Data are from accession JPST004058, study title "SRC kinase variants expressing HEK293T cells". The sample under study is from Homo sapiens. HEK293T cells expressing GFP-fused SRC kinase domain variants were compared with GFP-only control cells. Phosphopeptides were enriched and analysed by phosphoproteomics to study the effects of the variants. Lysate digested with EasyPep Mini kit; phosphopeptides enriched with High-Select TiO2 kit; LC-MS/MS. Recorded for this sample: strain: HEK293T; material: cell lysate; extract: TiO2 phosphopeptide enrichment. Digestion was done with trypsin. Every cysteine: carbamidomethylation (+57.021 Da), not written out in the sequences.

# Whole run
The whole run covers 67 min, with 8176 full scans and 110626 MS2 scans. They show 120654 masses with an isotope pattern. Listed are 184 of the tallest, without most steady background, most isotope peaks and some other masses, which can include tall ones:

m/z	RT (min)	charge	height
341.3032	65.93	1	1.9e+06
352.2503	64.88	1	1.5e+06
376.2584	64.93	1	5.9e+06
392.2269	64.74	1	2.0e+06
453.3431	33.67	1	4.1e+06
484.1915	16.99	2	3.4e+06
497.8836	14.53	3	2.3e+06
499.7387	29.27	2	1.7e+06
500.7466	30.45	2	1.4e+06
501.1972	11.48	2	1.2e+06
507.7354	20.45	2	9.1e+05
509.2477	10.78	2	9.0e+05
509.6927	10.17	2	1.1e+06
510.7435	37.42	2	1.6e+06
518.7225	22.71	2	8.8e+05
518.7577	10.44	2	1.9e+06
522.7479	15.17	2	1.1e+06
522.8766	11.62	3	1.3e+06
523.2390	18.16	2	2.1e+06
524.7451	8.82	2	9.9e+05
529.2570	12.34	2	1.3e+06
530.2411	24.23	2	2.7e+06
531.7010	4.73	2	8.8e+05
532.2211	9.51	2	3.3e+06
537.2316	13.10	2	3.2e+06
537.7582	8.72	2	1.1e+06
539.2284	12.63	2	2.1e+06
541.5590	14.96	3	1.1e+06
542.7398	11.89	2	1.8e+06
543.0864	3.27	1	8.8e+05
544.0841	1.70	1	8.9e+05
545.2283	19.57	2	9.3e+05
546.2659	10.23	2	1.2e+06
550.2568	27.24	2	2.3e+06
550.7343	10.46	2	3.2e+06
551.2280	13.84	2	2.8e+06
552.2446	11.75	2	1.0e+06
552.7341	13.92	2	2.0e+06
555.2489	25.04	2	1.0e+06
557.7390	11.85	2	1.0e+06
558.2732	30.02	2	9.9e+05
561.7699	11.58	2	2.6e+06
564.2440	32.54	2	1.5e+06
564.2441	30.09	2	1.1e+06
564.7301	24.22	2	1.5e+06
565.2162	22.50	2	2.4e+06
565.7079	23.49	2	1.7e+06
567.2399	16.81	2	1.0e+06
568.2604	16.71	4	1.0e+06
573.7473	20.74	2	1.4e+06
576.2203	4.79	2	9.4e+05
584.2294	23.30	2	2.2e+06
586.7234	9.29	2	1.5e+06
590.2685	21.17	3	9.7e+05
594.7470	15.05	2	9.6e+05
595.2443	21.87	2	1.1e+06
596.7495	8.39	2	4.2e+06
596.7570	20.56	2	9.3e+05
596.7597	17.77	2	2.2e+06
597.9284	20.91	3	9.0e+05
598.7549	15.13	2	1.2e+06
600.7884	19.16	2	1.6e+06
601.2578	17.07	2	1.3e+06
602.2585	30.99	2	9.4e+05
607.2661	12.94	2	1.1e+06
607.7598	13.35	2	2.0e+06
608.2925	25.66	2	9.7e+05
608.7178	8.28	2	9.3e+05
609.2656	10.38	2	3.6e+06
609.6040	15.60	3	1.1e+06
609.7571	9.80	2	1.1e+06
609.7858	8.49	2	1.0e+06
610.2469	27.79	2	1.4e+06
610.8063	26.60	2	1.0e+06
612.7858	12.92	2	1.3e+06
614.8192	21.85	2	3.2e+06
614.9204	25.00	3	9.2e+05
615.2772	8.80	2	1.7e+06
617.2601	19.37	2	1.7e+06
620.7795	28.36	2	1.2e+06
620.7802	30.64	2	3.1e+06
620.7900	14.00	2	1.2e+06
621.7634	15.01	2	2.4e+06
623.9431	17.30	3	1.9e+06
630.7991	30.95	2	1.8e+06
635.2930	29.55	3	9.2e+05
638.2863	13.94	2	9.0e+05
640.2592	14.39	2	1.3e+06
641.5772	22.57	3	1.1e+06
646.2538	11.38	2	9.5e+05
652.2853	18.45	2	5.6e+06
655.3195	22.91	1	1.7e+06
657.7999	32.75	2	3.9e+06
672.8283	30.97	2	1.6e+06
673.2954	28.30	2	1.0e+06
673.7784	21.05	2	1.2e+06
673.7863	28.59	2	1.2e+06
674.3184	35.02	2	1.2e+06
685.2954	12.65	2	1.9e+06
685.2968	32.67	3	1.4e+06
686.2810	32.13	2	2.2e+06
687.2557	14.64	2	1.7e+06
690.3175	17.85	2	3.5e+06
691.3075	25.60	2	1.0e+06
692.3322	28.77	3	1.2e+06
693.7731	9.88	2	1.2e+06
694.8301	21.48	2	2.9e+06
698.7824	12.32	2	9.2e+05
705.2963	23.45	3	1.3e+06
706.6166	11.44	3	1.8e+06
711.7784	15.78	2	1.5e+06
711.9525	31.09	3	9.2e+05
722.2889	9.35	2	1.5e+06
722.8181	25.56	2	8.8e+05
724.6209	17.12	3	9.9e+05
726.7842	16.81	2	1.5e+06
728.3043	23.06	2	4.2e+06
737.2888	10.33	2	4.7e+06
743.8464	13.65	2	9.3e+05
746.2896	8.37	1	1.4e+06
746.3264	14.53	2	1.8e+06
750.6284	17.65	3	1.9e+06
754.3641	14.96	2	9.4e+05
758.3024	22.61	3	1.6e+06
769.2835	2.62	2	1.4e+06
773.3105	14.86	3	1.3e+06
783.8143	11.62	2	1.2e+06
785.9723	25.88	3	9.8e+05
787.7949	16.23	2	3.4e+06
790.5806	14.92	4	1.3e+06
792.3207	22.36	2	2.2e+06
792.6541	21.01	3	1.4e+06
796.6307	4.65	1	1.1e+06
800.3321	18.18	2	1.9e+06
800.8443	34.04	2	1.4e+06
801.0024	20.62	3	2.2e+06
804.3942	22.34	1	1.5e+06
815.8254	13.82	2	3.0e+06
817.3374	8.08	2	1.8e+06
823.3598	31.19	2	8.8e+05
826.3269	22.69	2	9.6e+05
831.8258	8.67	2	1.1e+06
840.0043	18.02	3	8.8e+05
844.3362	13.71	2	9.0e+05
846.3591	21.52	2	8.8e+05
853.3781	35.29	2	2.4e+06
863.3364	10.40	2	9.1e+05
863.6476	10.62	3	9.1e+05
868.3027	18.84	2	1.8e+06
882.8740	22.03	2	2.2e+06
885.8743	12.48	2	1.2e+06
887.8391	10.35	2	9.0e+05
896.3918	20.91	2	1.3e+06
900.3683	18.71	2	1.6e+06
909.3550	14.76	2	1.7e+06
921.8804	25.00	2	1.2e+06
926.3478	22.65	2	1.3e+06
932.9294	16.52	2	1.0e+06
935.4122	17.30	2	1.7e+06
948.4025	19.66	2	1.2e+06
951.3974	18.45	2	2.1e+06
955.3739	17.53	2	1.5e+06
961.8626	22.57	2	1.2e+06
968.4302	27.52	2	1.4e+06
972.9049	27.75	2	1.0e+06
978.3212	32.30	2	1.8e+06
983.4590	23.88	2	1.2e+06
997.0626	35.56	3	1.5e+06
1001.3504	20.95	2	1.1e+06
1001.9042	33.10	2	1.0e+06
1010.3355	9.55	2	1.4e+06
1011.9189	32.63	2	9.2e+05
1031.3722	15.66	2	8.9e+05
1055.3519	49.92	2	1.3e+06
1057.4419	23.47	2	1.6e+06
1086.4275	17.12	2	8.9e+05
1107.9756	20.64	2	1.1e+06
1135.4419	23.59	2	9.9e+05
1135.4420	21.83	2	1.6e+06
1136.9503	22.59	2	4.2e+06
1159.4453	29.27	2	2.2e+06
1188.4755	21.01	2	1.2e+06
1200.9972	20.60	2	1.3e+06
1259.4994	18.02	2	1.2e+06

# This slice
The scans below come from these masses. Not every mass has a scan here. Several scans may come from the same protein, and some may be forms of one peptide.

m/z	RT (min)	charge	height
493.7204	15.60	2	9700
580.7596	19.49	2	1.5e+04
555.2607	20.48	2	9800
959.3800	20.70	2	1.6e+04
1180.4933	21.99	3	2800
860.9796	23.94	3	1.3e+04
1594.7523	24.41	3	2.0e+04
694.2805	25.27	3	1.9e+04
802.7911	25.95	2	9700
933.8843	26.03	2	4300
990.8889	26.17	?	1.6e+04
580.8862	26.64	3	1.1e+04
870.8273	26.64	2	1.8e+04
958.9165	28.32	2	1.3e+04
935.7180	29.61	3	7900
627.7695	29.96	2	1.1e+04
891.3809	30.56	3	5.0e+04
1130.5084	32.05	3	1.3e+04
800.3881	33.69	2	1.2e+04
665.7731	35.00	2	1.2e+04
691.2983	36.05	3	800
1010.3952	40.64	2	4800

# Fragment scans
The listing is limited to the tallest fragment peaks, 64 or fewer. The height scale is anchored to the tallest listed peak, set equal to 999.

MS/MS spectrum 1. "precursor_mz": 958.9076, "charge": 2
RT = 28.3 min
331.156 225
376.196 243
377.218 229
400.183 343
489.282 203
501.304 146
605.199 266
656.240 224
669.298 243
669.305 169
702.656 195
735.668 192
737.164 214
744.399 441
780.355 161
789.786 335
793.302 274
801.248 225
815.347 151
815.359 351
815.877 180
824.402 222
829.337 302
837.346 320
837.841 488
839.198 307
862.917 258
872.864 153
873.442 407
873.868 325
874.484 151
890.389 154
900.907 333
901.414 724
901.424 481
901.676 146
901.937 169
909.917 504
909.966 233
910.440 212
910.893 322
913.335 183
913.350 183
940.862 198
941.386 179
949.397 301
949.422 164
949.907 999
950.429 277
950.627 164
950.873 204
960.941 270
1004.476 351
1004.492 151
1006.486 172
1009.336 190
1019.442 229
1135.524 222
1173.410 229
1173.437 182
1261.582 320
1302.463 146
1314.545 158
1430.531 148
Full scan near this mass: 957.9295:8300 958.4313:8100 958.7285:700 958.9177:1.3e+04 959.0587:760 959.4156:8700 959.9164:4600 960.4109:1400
Ion assignments: 949.907 (p-H2O++), 909.917 (p-H3PO4++), 837.841 (y14++ isotope), 744.399 (y6+), 873.442 (y7+), 1004.476 (y8+), 400.183 (b5-H3PO4+), 837.346 (y14++), 1261.582 (y10+), 1173.410 (b11+), 913.335 (b9+), 872.864 (y15++), 815.347 (b9-H3PO4+)
Best hit: ATASS[+79.9663]SAQEMEQQLAER
Match probability: 0.45
Alternatives: ATASSS[+79.9663]AQEMEQQLAER, probability 0.45; ATAS[+79.9663]SSAQEMEQQLAER, probability 0.10
Protein: COP9 signalosome complex subunit 7b (COPS7B, Q9H9Q2)

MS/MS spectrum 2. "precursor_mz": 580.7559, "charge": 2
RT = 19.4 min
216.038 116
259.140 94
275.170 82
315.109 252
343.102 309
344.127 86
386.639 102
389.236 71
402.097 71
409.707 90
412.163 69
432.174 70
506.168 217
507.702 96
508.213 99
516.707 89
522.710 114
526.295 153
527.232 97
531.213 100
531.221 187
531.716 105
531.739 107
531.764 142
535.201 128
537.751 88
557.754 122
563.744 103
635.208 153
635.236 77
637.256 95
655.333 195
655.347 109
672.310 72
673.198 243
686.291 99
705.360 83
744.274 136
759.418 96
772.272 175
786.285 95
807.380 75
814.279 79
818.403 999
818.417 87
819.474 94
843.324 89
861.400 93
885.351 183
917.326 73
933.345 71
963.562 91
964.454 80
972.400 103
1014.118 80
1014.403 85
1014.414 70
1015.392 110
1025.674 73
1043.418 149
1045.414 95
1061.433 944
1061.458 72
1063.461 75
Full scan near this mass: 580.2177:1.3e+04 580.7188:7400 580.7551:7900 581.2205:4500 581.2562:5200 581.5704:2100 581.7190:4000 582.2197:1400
Ion assignments: 818.403 (y6+), 1061.433 (y7+), 343.102 (b2+), 315.109 (a2+), 673.198 (int Y[+79.9663]YEH), 506.168 (b3+), 531.221 (y7++), 885.351 (b6+), 772.272 (b5+), 526.295 (y4+), 635.208 (b4+), 1043.418 (y7-H2O+), 531.764 (p-H3PO4++), 744.274 (a5+), 522.710 (y7-NH3++), 655.347 (y5+), 386.639 (b5++), 507.702 (b7++), 409.707 (y6++), 1014.403 (b7+), 389.236 (y3+)
Best hit: VY[+79.9663]YEHLEK
Match probability: 0.99
Protein: Small subunit processome component 20 homolog (UTP20, O75691)

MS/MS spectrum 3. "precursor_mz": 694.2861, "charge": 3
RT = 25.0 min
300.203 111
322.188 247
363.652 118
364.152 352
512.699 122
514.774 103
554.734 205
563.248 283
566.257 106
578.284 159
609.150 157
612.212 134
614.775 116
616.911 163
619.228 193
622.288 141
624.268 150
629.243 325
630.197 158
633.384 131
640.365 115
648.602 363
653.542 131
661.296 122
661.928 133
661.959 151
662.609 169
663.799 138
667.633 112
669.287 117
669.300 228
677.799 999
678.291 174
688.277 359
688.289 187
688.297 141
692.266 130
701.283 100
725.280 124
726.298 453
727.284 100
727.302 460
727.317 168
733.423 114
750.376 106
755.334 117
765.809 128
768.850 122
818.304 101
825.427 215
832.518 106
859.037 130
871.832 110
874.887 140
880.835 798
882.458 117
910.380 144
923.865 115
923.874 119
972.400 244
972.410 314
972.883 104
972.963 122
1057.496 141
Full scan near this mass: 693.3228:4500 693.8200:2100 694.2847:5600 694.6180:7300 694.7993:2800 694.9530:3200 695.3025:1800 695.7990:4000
Ion assignments: 648.602 (y15+++), 688.277 (p-H2O+++), 322.188 (y2+), 972.400 (y15++), 874.887 (y14-H3PO4++), 768.850 (y12-H3PO4++), 923.865 (y14++), 871.832 (b14-NH3++), 566.257 (y4+)
Best hit: HPPDEDFRS[+79.9663]PQEEDFR
Match probability: 0.90
Protein: RNA-binding protein 12B (RBM12B, Q8IXT5)

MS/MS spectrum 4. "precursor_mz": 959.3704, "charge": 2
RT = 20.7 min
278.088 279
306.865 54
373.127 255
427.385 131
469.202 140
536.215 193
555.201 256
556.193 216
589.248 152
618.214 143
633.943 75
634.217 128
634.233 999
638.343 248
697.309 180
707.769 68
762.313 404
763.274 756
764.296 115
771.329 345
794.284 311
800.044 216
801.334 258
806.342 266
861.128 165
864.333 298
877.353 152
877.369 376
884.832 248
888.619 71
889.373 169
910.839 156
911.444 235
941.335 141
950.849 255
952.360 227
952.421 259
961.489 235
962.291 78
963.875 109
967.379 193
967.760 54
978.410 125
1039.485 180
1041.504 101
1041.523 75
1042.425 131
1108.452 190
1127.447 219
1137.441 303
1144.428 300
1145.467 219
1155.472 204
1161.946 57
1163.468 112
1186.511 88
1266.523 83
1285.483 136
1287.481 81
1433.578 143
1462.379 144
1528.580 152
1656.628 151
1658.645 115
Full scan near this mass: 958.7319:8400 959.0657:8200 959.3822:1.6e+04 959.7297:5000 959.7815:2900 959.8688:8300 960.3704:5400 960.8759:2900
Ion assignments: 634.233 (y6+), 763.274 (y7+), 794.284 (b8-H2O+), 1137.441 (b11-H2O+), 950.849 (p-NH3++), 1145.467 (y11-H2O+), 1155.472 (b11+), 1656.628 (b15+), 941.335 (b9+), 469.202 (b5-H3PO4+), 1163.468 (y11+), 1186.511 (b12-H3PO4+)
Best hit: T[+79.9663]AENATSGETLEENEAGD
Match probability: 0.40
Alternatives: TAENATS[+79.9663]GETLEENEAGD, probability 0.30; TAENAT[+79.9663]SGETLEENEAGD, probability 0.20
Protein: Proliferation-associated protein 2G4 (PA2G4, Q9UQ80)

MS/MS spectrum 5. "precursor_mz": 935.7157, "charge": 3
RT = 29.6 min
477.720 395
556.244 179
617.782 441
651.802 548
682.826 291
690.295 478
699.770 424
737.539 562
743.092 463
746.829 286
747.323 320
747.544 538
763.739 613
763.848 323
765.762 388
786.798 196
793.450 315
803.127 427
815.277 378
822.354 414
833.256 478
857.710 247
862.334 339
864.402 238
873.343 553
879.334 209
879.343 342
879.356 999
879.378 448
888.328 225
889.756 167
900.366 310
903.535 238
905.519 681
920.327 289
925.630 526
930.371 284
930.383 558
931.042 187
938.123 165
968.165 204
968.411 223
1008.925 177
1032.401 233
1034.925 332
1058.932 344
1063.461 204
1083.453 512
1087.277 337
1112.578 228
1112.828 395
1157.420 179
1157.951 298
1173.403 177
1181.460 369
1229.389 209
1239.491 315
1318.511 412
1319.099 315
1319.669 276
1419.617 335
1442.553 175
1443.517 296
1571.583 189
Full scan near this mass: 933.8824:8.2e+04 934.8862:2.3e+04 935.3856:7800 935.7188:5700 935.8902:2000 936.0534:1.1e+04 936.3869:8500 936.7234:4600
Ion assignments: 1083.453 (y9+), 690.295 (y6+), 879.378 (b7+), 617.782 (b10++), 1181.460 (y10-NH3+), 862.334 (b7-NH3+), 747.323 (b6-NH3+), 746.829 (b12++), 968.411 (y8+), 1571.583 (y13+), 1442.553 (y12+)
Best hit: VAPY[+79.9663]RPDQQVEEDDDFMDENQGK
Match probability: 0.90
Protein: Transcription elongation factor SPT6 (SUPT6H, Q7KZ85)

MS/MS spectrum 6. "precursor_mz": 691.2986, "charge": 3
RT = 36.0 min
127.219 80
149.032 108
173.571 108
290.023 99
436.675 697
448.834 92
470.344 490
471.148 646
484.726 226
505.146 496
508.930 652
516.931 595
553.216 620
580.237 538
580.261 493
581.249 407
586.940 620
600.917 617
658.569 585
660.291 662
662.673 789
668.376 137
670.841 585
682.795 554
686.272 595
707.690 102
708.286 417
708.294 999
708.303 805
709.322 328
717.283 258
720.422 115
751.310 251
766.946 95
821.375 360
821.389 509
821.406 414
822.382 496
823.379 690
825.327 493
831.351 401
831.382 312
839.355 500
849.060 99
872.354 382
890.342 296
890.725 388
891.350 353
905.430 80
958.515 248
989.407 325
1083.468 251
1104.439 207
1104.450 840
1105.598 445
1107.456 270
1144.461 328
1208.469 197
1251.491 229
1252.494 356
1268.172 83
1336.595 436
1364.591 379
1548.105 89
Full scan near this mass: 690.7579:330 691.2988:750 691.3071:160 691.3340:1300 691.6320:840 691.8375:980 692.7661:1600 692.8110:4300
Ion assignments: 708.294 (y6+), 436.675 (b6-H2O++), 682.795 (b10++), 580.237 (y5+), 821.389 (y7+), 1336.595 (a10+), 1364.591 (b10+), 989.407 (b7+), 890.342 (b6+), 1083.468 (y9+), 1251.491 (b9+), 484.726 (y8++), 1104.439 (b8+)
Best hit: Y[+79.9663]YRPTEVDFLQGDCTK
Match probability: 0.70
Alternatives: YY[+79.9663]RPTEVDFLQGDCTK, probability 0.15
Protein: GDP-mannose 4,6 dehydratase (GMDS, O60547)

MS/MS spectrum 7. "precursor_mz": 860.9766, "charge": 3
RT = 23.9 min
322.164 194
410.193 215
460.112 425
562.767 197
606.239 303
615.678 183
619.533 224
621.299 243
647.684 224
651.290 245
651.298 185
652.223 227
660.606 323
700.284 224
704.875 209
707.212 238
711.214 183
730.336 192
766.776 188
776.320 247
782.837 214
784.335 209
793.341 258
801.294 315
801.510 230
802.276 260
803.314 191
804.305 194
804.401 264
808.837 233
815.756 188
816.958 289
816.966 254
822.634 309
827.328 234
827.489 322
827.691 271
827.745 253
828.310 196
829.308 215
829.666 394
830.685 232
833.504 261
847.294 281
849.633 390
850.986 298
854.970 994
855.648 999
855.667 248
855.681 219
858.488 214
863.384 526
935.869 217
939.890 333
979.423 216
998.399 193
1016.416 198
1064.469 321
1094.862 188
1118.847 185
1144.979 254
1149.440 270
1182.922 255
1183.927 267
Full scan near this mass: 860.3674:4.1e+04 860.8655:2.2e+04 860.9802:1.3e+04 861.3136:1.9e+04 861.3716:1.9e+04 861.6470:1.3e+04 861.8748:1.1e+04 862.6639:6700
Ion assignments: 854.970 (p-H2O+++), 460.112 (b3+), 939.890 (y16++), 822.634 (y19+++), 1182.922 (y18++), 651.290 (y11++), 808.837 (y14++), 828.310 (p-H3PO4+++), 1094.862 (b17++)
Best hit: DTY[+79.9663]Y[+79.9663]DFDAEAADHKQEEDMK
Match probability: 0.90
Protein: Transcription elongation factor SPT6 (SUPT6H, Q7KZ85)

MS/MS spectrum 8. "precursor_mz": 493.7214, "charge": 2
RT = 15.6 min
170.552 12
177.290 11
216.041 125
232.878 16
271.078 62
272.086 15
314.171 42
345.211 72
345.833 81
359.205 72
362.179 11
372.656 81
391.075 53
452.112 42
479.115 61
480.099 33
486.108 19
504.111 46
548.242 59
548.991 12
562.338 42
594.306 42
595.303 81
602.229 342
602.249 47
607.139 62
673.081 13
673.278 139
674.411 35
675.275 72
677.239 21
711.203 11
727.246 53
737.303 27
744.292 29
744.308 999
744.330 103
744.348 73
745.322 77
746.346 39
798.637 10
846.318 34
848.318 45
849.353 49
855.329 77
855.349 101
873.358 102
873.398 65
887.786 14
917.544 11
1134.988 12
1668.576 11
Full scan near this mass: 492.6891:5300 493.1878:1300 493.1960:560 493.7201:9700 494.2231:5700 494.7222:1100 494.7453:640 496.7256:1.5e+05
Ion assignments: 744.308 (y6+), 602.229 (y4+), 673.278 (y5+), 216.041 (imm Y(ph)), 873.358 (y7+), 855.349 (y7-H2O+), 372.656 (y6++), 359.205 (y3+), 314.171 (b3+)
Best hit: LEAAY[+79.9663]SPR
Match probability: 0.99
Protein: Small subunit processome component 20 homolog (UTP20, O75691)

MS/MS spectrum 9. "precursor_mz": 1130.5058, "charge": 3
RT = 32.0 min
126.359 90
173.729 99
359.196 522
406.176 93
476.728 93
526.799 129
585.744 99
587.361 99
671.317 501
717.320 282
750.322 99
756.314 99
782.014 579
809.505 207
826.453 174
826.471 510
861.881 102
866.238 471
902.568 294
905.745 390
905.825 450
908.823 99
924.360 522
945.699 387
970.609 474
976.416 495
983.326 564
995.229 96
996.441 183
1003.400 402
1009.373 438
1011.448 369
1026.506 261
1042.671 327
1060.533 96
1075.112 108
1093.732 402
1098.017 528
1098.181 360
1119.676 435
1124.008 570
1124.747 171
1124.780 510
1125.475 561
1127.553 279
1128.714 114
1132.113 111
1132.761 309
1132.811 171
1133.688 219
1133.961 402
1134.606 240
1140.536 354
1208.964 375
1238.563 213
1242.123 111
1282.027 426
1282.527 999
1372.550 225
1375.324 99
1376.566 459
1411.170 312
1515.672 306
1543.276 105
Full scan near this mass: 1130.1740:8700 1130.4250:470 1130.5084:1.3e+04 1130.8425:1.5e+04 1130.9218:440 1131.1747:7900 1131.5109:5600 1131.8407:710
Ion assignments: no ion series assigned
Best hit: no peptide assigned

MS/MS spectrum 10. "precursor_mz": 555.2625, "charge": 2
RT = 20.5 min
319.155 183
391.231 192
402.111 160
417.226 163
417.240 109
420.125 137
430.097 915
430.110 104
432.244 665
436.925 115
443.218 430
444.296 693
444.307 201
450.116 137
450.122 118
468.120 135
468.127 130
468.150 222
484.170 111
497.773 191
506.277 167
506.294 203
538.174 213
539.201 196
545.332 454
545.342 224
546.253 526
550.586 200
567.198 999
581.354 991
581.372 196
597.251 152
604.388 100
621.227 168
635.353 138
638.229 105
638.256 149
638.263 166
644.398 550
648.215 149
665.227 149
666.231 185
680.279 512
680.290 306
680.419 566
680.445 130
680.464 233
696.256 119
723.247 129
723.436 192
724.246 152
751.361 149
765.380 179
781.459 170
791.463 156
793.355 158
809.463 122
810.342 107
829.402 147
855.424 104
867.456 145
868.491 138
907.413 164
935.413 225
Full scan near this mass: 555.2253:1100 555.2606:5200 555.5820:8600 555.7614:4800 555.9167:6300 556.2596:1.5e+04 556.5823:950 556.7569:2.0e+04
Ion assignments: 581.354 (y5+), 430.097 (b3+), 444.296 (y4+), 680.419 (y6+), 546.253 (p-H2O++), 935.413 (b8+), 666.231 (b5+), 506.277 (p-H3PO4++), 907.413 (a8+), 402.111 (a3+), 791.463 (y7-H2O+), 648.215 (b5-H2O+), 723.247 (b6+), 809.463 (y7+)
Best hit: GY[+79.9663]EVHGIVR
Match probability: 0.99
Protein: GDP-mannose 4,6 dehydratase (GMDS, O60547)

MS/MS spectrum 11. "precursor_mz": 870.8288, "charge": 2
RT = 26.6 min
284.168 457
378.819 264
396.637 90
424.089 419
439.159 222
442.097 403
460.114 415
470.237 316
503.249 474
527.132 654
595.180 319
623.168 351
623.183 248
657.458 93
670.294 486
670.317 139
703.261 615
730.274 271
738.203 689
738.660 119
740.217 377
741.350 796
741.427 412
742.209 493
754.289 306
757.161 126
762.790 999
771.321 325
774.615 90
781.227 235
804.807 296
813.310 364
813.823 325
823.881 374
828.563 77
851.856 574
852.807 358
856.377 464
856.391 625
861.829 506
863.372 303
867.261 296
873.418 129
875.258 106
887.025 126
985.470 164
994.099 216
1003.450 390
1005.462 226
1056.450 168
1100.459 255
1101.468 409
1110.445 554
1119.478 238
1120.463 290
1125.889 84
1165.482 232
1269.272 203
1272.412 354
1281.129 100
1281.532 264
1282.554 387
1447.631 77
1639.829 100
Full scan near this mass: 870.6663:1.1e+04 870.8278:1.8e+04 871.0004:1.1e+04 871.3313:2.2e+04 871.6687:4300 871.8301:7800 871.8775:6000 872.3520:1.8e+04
Ion assignments: 762.790 (y12++), 741.350 (y7+), 738.203 (b5+), 861.829 (p-H2O++), 856.377 (y8+), 284.168 (y2+), 460.114 (b3+), 1101.468 (y10-NH3+), 442.097 (b3-H2O+), 1003.450 (y9+), 813.310 (y13++), 623.168 (b4+), 595.180 (a4+), 470.237 (y4+), 754.289 (y12-NH3++), 804.807 (y13-NH3++), 867.261 (b6-H2O+), 1281.532 (y11+), 1100.459 (y10-H2O+), 670.317 (y6+)
Best hit: DTY[+79.9663]YDFDAEAADHK
Match probability: 0.99
Protein: Transcription elongation factor SPT6 (SUPT6H, Q7KZ85)

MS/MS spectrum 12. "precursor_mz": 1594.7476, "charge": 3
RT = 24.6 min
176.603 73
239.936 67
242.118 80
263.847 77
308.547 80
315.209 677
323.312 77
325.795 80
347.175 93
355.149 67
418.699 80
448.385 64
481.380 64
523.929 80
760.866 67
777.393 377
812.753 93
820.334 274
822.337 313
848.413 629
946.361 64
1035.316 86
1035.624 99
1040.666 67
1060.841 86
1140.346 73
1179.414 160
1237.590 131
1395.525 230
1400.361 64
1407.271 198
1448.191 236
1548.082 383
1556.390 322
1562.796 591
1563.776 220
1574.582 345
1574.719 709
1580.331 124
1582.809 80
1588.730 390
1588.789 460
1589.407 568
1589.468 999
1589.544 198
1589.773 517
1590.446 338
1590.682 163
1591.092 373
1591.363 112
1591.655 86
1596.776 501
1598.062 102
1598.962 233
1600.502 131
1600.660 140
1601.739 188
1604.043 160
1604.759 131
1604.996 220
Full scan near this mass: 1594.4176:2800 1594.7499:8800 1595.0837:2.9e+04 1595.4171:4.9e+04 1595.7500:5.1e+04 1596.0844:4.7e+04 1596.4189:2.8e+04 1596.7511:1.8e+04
Ion assignments: no ion series assigned
Best hit: no reliable match

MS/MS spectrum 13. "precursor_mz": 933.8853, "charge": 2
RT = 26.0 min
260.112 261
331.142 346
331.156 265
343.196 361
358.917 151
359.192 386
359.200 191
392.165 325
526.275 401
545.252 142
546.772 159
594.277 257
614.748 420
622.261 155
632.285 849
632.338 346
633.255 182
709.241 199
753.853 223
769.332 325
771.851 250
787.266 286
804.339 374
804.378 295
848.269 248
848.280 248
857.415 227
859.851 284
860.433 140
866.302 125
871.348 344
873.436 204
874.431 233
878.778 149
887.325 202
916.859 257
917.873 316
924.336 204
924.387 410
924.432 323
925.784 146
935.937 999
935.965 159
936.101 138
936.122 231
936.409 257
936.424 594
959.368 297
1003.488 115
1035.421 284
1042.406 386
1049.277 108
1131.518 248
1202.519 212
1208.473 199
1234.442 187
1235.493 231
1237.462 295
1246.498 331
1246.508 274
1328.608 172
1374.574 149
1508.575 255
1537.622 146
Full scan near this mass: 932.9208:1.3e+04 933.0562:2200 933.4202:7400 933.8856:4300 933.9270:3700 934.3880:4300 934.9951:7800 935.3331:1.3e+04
Ion assignments: 632.285 (y6+), 614.748 (y10-NH3++), 359.192 (y3+), 804.339 (y13++), 331.142 (b3+), 859.851 (y14-NH3++), 1508.575 (b12+), 848.269 (b6-NH3+), 1235.493 (b9+), 873.436 (y8+), 622.261 (b5+), 545.252 (y5+)
Best hit: MQAYQY[+79.9663]EQISADPDK
Match probability: 0.90
Alternatives: MQAY[+79.9663]QYEQISADPDK, probability 0.05
Protein: Transcription elongation factor SPT6 (SUPT6H, Q7KZ85)

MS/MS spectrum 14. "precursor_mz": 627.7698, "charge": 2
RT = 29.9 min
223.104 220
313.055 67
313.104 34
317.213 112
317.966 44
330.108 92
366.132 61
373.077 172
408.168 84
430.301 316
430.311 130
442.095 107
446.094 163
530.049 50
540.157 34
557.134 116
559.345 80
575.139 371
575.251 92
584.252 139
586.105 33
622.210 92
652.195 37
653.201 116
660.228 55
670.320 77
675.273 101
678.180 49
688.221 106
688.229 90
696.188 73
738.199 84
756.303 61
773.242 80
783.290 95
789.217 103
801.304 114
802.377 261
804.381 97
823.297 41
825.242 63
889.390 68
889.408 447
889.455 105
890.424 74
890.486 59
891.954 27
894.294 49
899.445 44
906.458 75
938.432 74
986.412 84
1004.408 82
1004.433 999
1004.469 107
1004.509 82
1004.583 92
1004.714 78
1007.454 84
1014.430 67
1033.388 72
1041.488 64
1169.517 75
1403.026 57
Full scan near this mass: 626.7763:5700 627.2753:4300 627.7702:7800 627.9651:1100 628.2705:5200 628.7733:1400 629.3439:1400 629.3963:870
Ion assignments: 1004.433 (y8+), 889.408 (y7+), 575.139 (int DSY[+79.9663]E), 430.301 (y4+), 802.377 (y6+), 223.104 (a2+), 373.077 (int Y[+79.9663]E), 446.094 (int DSY[+79.9663]), 584.252 (y9++), 317.213 (y3+), 575.251 (y9-H2O++), 986.412 (y8-H2O+), 559.345 (y5+), 696.188 (b5+), 1033.388 (b8-H2O+), 825.242 (b6+), 366.132 (b3+), 678.180 (b5-H2O+)
Best hit: SYDSY[+79.9663]EILGK
Match probability: 0.99
Protein: Small subunit processome component 20 homolog (UTP20, O75691)

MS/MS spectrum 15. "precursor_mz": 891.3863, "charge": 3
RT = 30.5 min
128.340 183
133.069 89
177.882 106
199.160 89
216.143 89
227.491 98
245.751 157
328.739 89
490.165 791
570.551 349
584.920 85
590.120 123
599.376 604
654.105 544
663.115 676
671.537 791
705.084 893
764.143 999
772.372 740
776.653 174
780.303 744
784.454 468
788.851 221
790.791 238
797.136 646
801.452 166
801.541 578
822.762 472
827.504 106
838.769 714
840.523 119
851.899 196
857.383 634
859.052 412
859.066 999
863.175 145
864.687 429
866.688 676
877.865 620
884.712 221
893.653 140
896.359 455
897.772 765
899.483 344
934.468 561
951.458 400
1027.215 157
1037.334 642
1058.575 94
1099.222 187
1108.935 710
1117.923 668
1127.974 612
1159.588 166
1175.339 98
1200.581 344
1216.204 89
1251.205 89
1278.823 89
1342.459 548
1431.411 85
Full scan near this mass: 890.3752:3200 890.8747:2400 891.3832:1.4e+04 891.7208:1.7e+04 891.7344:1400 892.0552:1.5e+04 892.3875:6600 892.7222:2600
Ion assignments: 1037.334 (b9+), 1200.581 (y11+)
Best hit: HNMGS[+79.9663]FPEGRFMPDPKINCGSGR selected as M+1
Match probability: 0.50
Protein: RNA-binding protein 12B (RBM12B, Q8IXT5), if the peptide is right

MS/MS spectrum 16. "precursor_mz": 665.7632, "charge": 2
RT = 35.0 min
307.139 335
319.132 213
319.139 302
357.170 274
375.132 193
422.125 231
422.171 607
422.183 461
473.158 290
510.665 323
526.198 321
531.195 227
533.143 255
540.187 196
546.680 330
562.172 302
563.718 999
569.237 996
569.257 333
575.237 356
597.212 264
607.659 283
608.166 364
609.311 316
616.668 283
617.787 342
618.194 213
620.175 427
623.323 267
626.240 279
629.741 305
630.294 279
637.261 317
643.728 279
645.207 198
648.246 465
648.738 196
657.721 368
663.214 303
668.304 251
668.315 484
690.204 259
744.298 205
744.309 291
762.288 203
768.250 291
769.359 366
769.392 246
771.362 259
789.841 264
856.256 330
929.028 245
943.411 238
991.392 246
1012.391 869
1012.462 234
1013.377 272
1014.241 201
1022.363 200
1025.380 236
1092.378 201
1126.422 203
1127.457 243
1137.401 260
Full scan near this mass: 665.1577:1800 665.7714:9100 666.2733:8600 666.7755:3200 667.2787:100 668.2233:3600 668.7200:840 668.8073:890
Ion assignments: 563.718 (y8++), 569.237 (y4+), 1012.391 (y7+), 422.171 (y3+), 769.359 (y6+), 307.139 (y2+), 637.261 (y9++), 663.214 (b5+), 319.139 (b3+), 562.172 (b4+), 668.304 (y5+), 762.288 (b6+), 1126.422 (y8+), 645.207 (b5-H2O+)
Best hit: GFNY[+79.9663]TVFDCK
Match probability: 0.99
Protein: Dynein axonemal assembly factor 10 (DNAAF10, Q96MX6)

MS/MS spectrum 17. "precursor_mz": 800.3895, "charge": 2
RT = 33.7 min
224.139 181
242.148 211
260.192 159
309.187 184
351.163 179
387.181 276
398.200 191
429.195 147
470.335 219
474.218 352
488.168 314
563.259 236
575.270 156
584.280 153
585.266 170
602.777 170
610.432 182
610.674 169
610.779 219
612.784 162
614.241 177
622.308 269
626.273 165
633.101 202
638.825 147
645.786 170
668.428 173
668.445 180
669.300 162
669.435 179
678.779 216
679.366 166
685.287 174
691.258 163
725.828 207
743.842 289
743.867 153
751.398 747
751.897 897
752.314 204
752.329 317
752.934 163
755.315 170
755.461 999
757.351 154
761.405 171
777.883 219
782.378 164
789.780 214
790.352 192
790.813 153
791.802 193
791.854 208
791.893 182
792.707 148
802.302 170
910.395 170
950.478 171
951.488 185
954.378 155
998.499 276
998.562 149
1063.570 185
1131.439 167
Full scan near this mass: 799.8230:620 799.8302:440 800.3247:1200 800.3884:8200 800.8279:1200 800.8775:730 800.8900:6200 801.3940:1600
Ion assignments: 755.461 (y7+), 751.897 (p-H3PO4++ isotope), 751.398 (p-H3PO4++), 474.218 (b5+), 743.842 (y13++), 387.181 (b4+), 998.499 (y8+), 470.335 (y4+), 668.428 (y6+), 260.192 (y2+)
Best hit: LGSESQY[+79.9663]SPTPLLK
Match probability: 0.65
Alternatives: LGSES[+79.9663]QYSPTPLLK, probability 0.20; LGS[+79.9663]ESQYSPTPLLK, probability 0.05
Protein: Small subunit processome component 20 homolog (UTP20, O75691)

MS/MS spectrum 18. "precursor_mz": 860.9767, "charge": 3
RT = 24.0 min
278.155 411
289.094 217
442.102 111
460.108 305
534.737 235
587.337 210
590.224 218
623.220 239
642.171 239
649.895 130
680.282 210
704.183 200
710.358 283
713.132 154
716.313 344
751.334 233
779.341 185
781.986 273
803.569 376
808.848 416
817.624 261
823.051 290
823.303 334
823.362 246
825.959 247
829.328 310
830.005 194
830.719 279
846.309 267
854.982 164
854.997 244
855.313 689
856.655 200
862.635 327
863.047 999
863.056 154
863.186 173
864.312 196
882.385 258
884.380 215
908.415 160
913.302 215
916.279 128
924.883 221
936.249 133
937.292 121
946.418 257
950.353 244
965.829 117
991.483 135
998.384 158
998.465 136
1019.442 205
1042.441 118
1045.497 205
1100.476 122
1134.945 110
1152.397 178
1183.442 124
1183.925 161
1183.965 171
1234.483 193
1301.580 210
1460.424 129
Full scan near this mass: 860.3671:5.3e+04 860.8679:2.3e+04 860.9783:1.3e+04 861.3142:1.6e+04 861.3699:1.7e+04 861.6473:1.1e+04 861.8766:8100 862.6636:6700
Ion assignments: 855.313 (p-NH3+++), 808.848 (y14++), 278.155 (y2+), 460.108 (b3+), 882.385 (y15++), 751.334 (y13++), 1301.580 (y11+), 1152.397 (b18++), 854.982 (p-H2O+++), 965.829 (b15++), 442.102 (b3-H2O+)
Best hit: DTY[+79.9663]Y[+79.9663]DFDAEAADHKQEEDMK
Match probability: 0.85
Protein: Transcription elongation factor SPT6 (SUPT6H, Q7KZ85)

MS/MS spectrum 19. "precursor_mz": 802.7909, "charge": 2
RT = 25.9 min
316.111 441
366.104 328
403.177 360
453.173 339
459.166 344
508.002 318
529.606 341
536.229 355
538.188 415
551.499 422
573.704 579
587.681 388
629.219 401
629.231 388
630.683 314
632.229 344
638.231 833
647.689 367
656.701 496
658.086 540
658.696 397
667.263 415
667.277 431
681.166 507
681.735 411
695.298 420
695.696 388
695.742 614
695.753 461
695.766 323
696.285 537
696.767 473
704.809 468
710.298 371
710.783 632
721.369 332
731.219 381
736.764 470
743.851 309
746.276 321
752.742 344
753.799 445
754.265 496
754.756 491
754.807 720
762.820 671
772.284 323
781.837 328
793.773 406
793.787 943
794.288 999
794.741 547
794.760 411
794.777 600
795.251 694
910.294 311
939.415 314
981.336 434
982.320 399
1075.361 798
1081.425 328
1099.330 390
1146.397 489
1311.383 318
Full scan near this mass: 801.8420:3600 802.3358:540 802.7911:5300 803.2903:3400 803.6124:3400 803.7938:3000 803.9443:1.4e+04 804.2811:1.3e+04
Ion assignments: 794.288 (p-NH3++), 793.787 (p-H2O++), 638.231 (y9++), 1075.361 (y7+), 695.742 (y10++), 573.704 (y8++), 1146.397 (y8+), 736.764 (y11-NH3++), 753.799 (p-H3PO4++), 316.111 (int DEA), 981.336 (b8+), 538.188 (y7++), 667.263 (b6+), 629.219 (y9-H2O++), 459.166 (b4+), 453.173 (int DEAH), 1311.383 (b10+), 910.294 (b7+)
Best hit: DVDEAHY[+79.9663]AY[+79.9663]SFK
Match probability: 0.90
Alternatives: DVDEAHY[+79.9663]AYS[+79.9663]FK, probability 0.10
Protein: Transcription elongation factor SPT6 (SUPT6H, Q7KZ85)

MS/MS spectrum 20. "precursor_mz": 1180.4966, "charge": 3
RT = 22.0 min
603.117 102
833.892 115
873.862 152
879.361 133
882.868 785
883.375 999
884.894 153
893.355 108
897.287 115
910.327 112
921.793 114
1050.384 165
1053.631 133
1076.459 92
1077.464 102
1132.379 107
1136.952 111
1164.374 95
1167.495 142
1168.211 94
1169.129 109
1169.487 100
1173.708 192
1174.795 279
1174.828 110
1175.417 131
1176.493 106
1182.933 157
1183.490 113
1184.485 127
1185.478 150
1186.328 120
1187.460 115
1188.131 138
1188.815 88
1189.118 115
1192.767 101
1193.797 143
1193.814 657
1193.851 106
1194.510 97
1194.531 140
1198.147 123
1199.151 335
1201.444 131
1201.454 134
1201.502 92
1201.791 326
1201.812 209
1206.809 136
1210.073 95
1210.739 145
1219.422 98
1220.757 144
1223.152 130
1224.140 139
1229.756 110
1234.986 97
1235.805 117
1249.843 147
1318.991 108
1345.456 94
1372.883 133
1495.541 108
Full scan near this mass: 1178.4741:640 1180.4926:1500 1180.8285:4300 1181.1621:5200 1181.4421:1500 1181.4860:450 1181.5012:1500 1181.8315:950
Ion assignments: no ion series assigned
Best hit: no peptide assigned

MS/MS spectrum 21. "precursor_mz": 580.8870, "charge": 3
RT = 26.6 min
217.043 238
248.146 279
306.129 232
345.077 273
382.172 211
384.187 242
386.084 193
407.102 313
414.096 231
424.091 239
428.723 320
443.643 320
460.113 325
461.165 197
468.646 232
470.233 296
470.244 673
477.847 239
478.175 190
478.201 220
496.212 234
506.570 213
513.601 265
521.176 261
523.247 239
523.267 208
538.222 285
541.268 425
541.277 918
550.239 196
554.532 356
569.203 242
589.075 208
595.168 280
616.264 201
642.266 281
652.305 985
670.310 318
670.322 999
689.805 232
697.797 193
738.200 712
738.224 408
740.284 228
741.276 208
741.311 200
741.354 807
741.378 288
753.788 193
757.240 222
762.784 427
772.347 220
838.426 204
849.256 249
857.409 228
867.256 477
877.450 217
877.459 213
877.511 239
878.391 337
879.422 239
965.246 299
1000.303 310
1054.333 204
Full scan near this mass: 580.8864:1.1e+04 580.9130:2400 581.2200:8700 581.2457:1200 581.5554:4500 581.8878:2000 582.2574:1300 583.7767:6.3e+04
The same neutral mass as scan 11, in a different charge state and at about the same time. Recurring here: scan 11's b3+, b5+, y4+, y6+, y7+ and y12++.
Ion assignments: 652.305 (y6-H2O+), 541.277 (y5+), 741.354 (y7+), 738.200 (b5+), 867.256 (b6-H2O+), 762.784 (y12++), 460.113 (b3+), 670.310 (y6+), 1000.303 (b7+), 470.233 (y4+), 382.172 (y3-NH3+), 523.267 (y5-H2O+), 753.788 (y12-H2O++)
Best hit: DTY[+79.9663]YDFDAEAADHK
Match probability: 0.65
Alternatives: DTYY[+79.9663]DFDAEAADHK, probability 0.35
Protein: Transcription elongation factor SPT6 (SUPT6H, Q7KZ85)

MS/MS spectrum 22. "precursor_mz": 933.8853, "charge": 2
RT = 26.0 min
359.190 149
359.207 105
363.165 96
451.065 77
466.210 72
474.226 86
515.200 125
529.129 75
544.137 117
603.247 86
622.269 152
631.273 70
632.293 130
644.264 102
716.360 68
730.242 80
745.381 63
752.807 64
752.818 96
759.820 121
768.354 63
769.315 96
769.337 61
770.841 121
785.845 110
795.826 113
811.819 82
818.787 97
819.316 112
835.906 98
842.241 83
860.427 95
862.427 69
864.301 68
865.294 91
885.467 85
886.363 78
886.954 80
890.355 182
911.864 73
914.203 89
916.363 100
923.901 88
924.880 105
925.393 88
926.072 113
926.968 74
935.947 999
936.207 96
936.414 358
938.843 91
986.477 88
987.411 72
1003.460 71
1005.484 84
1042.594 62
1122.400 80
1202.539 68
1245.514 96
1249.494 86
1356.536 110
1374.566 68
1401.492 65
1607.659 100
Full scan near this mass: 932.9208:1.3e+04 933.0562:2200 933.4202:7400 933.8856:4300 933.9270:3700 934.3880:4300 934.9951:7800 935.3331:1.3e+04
Same precursor as scan 13 and at about the same time. Recurring here: that scan's b5+, y3+ and y6+.
Ion assignments: 622.269 (b5+), 359.190 (y3+), 632.293 (y6+), 759.820 (y12-H2O++), 795.826 (y13-NH3++), 1356.536 (y11-NH3+), 924.880 (p-H2O++), 1607.659 (y13+), 1245.514 (y10+), 865.294 (b6+), 925.393 (p-NH3++), 474.226 (y4+), 1122.400 (b8+), 745.381 (y7+)
Best hit: MQAYQY[+79.9663]EQISADPDK
Match probability: 0.99
Protein: Transcription elongation factor SPT6 (SUPT6H, Q7KZ85)

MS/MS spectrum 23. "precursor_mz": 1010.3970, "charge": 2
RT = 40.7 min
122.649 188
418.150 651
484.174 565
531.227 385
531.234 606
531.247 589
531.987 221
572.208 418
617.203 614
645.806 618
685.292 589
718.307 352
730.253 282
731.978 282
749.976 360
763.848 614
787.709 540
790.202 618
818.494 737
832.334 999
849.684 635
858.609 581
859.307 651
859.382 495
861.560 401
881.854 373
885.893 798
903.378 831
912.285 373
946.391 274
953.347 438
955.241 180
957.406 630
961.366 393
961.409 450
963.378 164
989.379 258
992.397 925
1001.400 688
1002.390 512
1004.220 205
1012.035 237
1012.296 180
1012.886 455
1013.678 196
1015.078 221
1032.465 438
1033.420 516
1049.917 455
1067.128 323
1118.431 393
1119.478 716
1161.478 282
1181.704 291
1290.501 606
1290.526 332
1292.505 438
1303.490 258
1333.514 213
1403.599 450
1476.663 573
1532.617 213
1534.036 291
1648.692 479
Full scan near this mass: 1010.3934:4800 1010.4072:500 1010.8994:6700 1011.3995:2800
Ion assignments: 832.334 (y5+), 903.378 (y6+), 1001.400 (p-H2O++), 418.150 (y2+), 617.203 (b6+), 531.234 (y3+), 1290.501 (y9+), 961.409 (p-H3PO4++), 1403.599 (y10+), 881.854 (y13++), 1161.478 (y8+), 1303.490 (b12+), 1532.617 (y11+)
Best hit: GAEDDELEEEADWIY[+79.9663]R
Match probability: 0.99
Protein: Transcription elongation factor SPT6 (SUPT6H, Q7KZ85)

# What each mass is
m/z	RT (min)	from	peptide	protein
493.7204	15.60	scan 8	LEAAY[+79.9663]SPR	UTP20
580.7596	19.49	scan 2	VY[+79.9663]YEHLEK	UTP20
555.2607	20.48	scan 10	GY[+79.9663]EVHGIVR	GMDS
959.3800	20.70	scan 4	T[+79.9663]AENATSGETLEENEAGD (site uncertain)	PA2G4
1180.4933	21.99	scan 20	no label	-
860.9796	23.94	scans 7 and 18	DTY[+79.9663]Y[+79.9663]DFDAEAADHKQEEDMK	SUPT6H
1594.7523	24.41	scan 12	no label	-
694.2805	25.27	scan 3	HPPDEDFRS[+79.9663]PQEEDFR	RBM12B
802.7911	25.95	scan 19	DVDEAHY[+79.9663]AY[+79.9663]SFK (site uncertain)	SUPT6H
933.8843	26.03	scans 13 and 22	MQAYQY[+79.9663]EQISADPDK	SUPT6H
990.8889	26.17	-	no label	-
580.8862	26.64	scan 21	DTY[+79.9663]YDFDAEAADHK (site uncertain)	SUPT6H
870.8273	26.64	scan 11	DTY[+79.9663]YDFDAEAADHK	SUPT6H
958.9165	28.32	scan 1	ATASS[+79.9663]SAQEMEQQLAER (site uncertain)	COPS7B
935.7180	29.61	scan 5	VAPY[+79.9663]RPDQQVEEDDDFMDENQGK	SUPT6H
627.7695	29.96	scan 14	SYDSY[+79.9663]EILGK	UTP20
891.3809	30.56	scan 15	HNMGS[+79.9663]FPEGRFMPDPKINCGSGR selected as M+1 (uncertain)	RBM12B, if the peptide is right
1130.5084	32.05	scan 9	no label	-
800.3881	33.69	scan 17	LGSESQY[+79.9663]SPTPLLK (site uncertain)	UTP20
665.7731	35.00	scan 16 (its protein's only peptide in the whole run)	GFNY[+79.9663]TVFDCK	DNAAF10 (rests on one peptide)
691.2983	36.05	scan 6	Y[+79.9663]YRPTEVDFLQGDCTK (site uncertain)	GMDS
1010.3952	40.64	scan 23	GAEDDELEEEADWIY[+79.9663]R	SUPT6H

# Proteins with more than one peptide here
- Scans 2, 8, 14 and 17: 4 peptides of Small subunit processome component 20 homolog (UTP20, O75691). These scans cover residues 758-765, 1191-1204, 1961-1970 and 2632-2639 of its 2785 residues.
- Scans 5, 7, 11, 13, 18, 19, 21, 22 and 23: 6 peptides of Transcription elongation factor SPT6 (SUPT6H, Q7KZ85). These scans cover residues 307-322, 420-434, 627-638, 755-777 and 1298-1317 of its 1726 residues.
- Scans 6 and 10: 2 peptides of GDP-mannose 4,6 dehydratase (GMDS, O60547). These scans cover residues 47-55 and 323-338 of its 372 residues.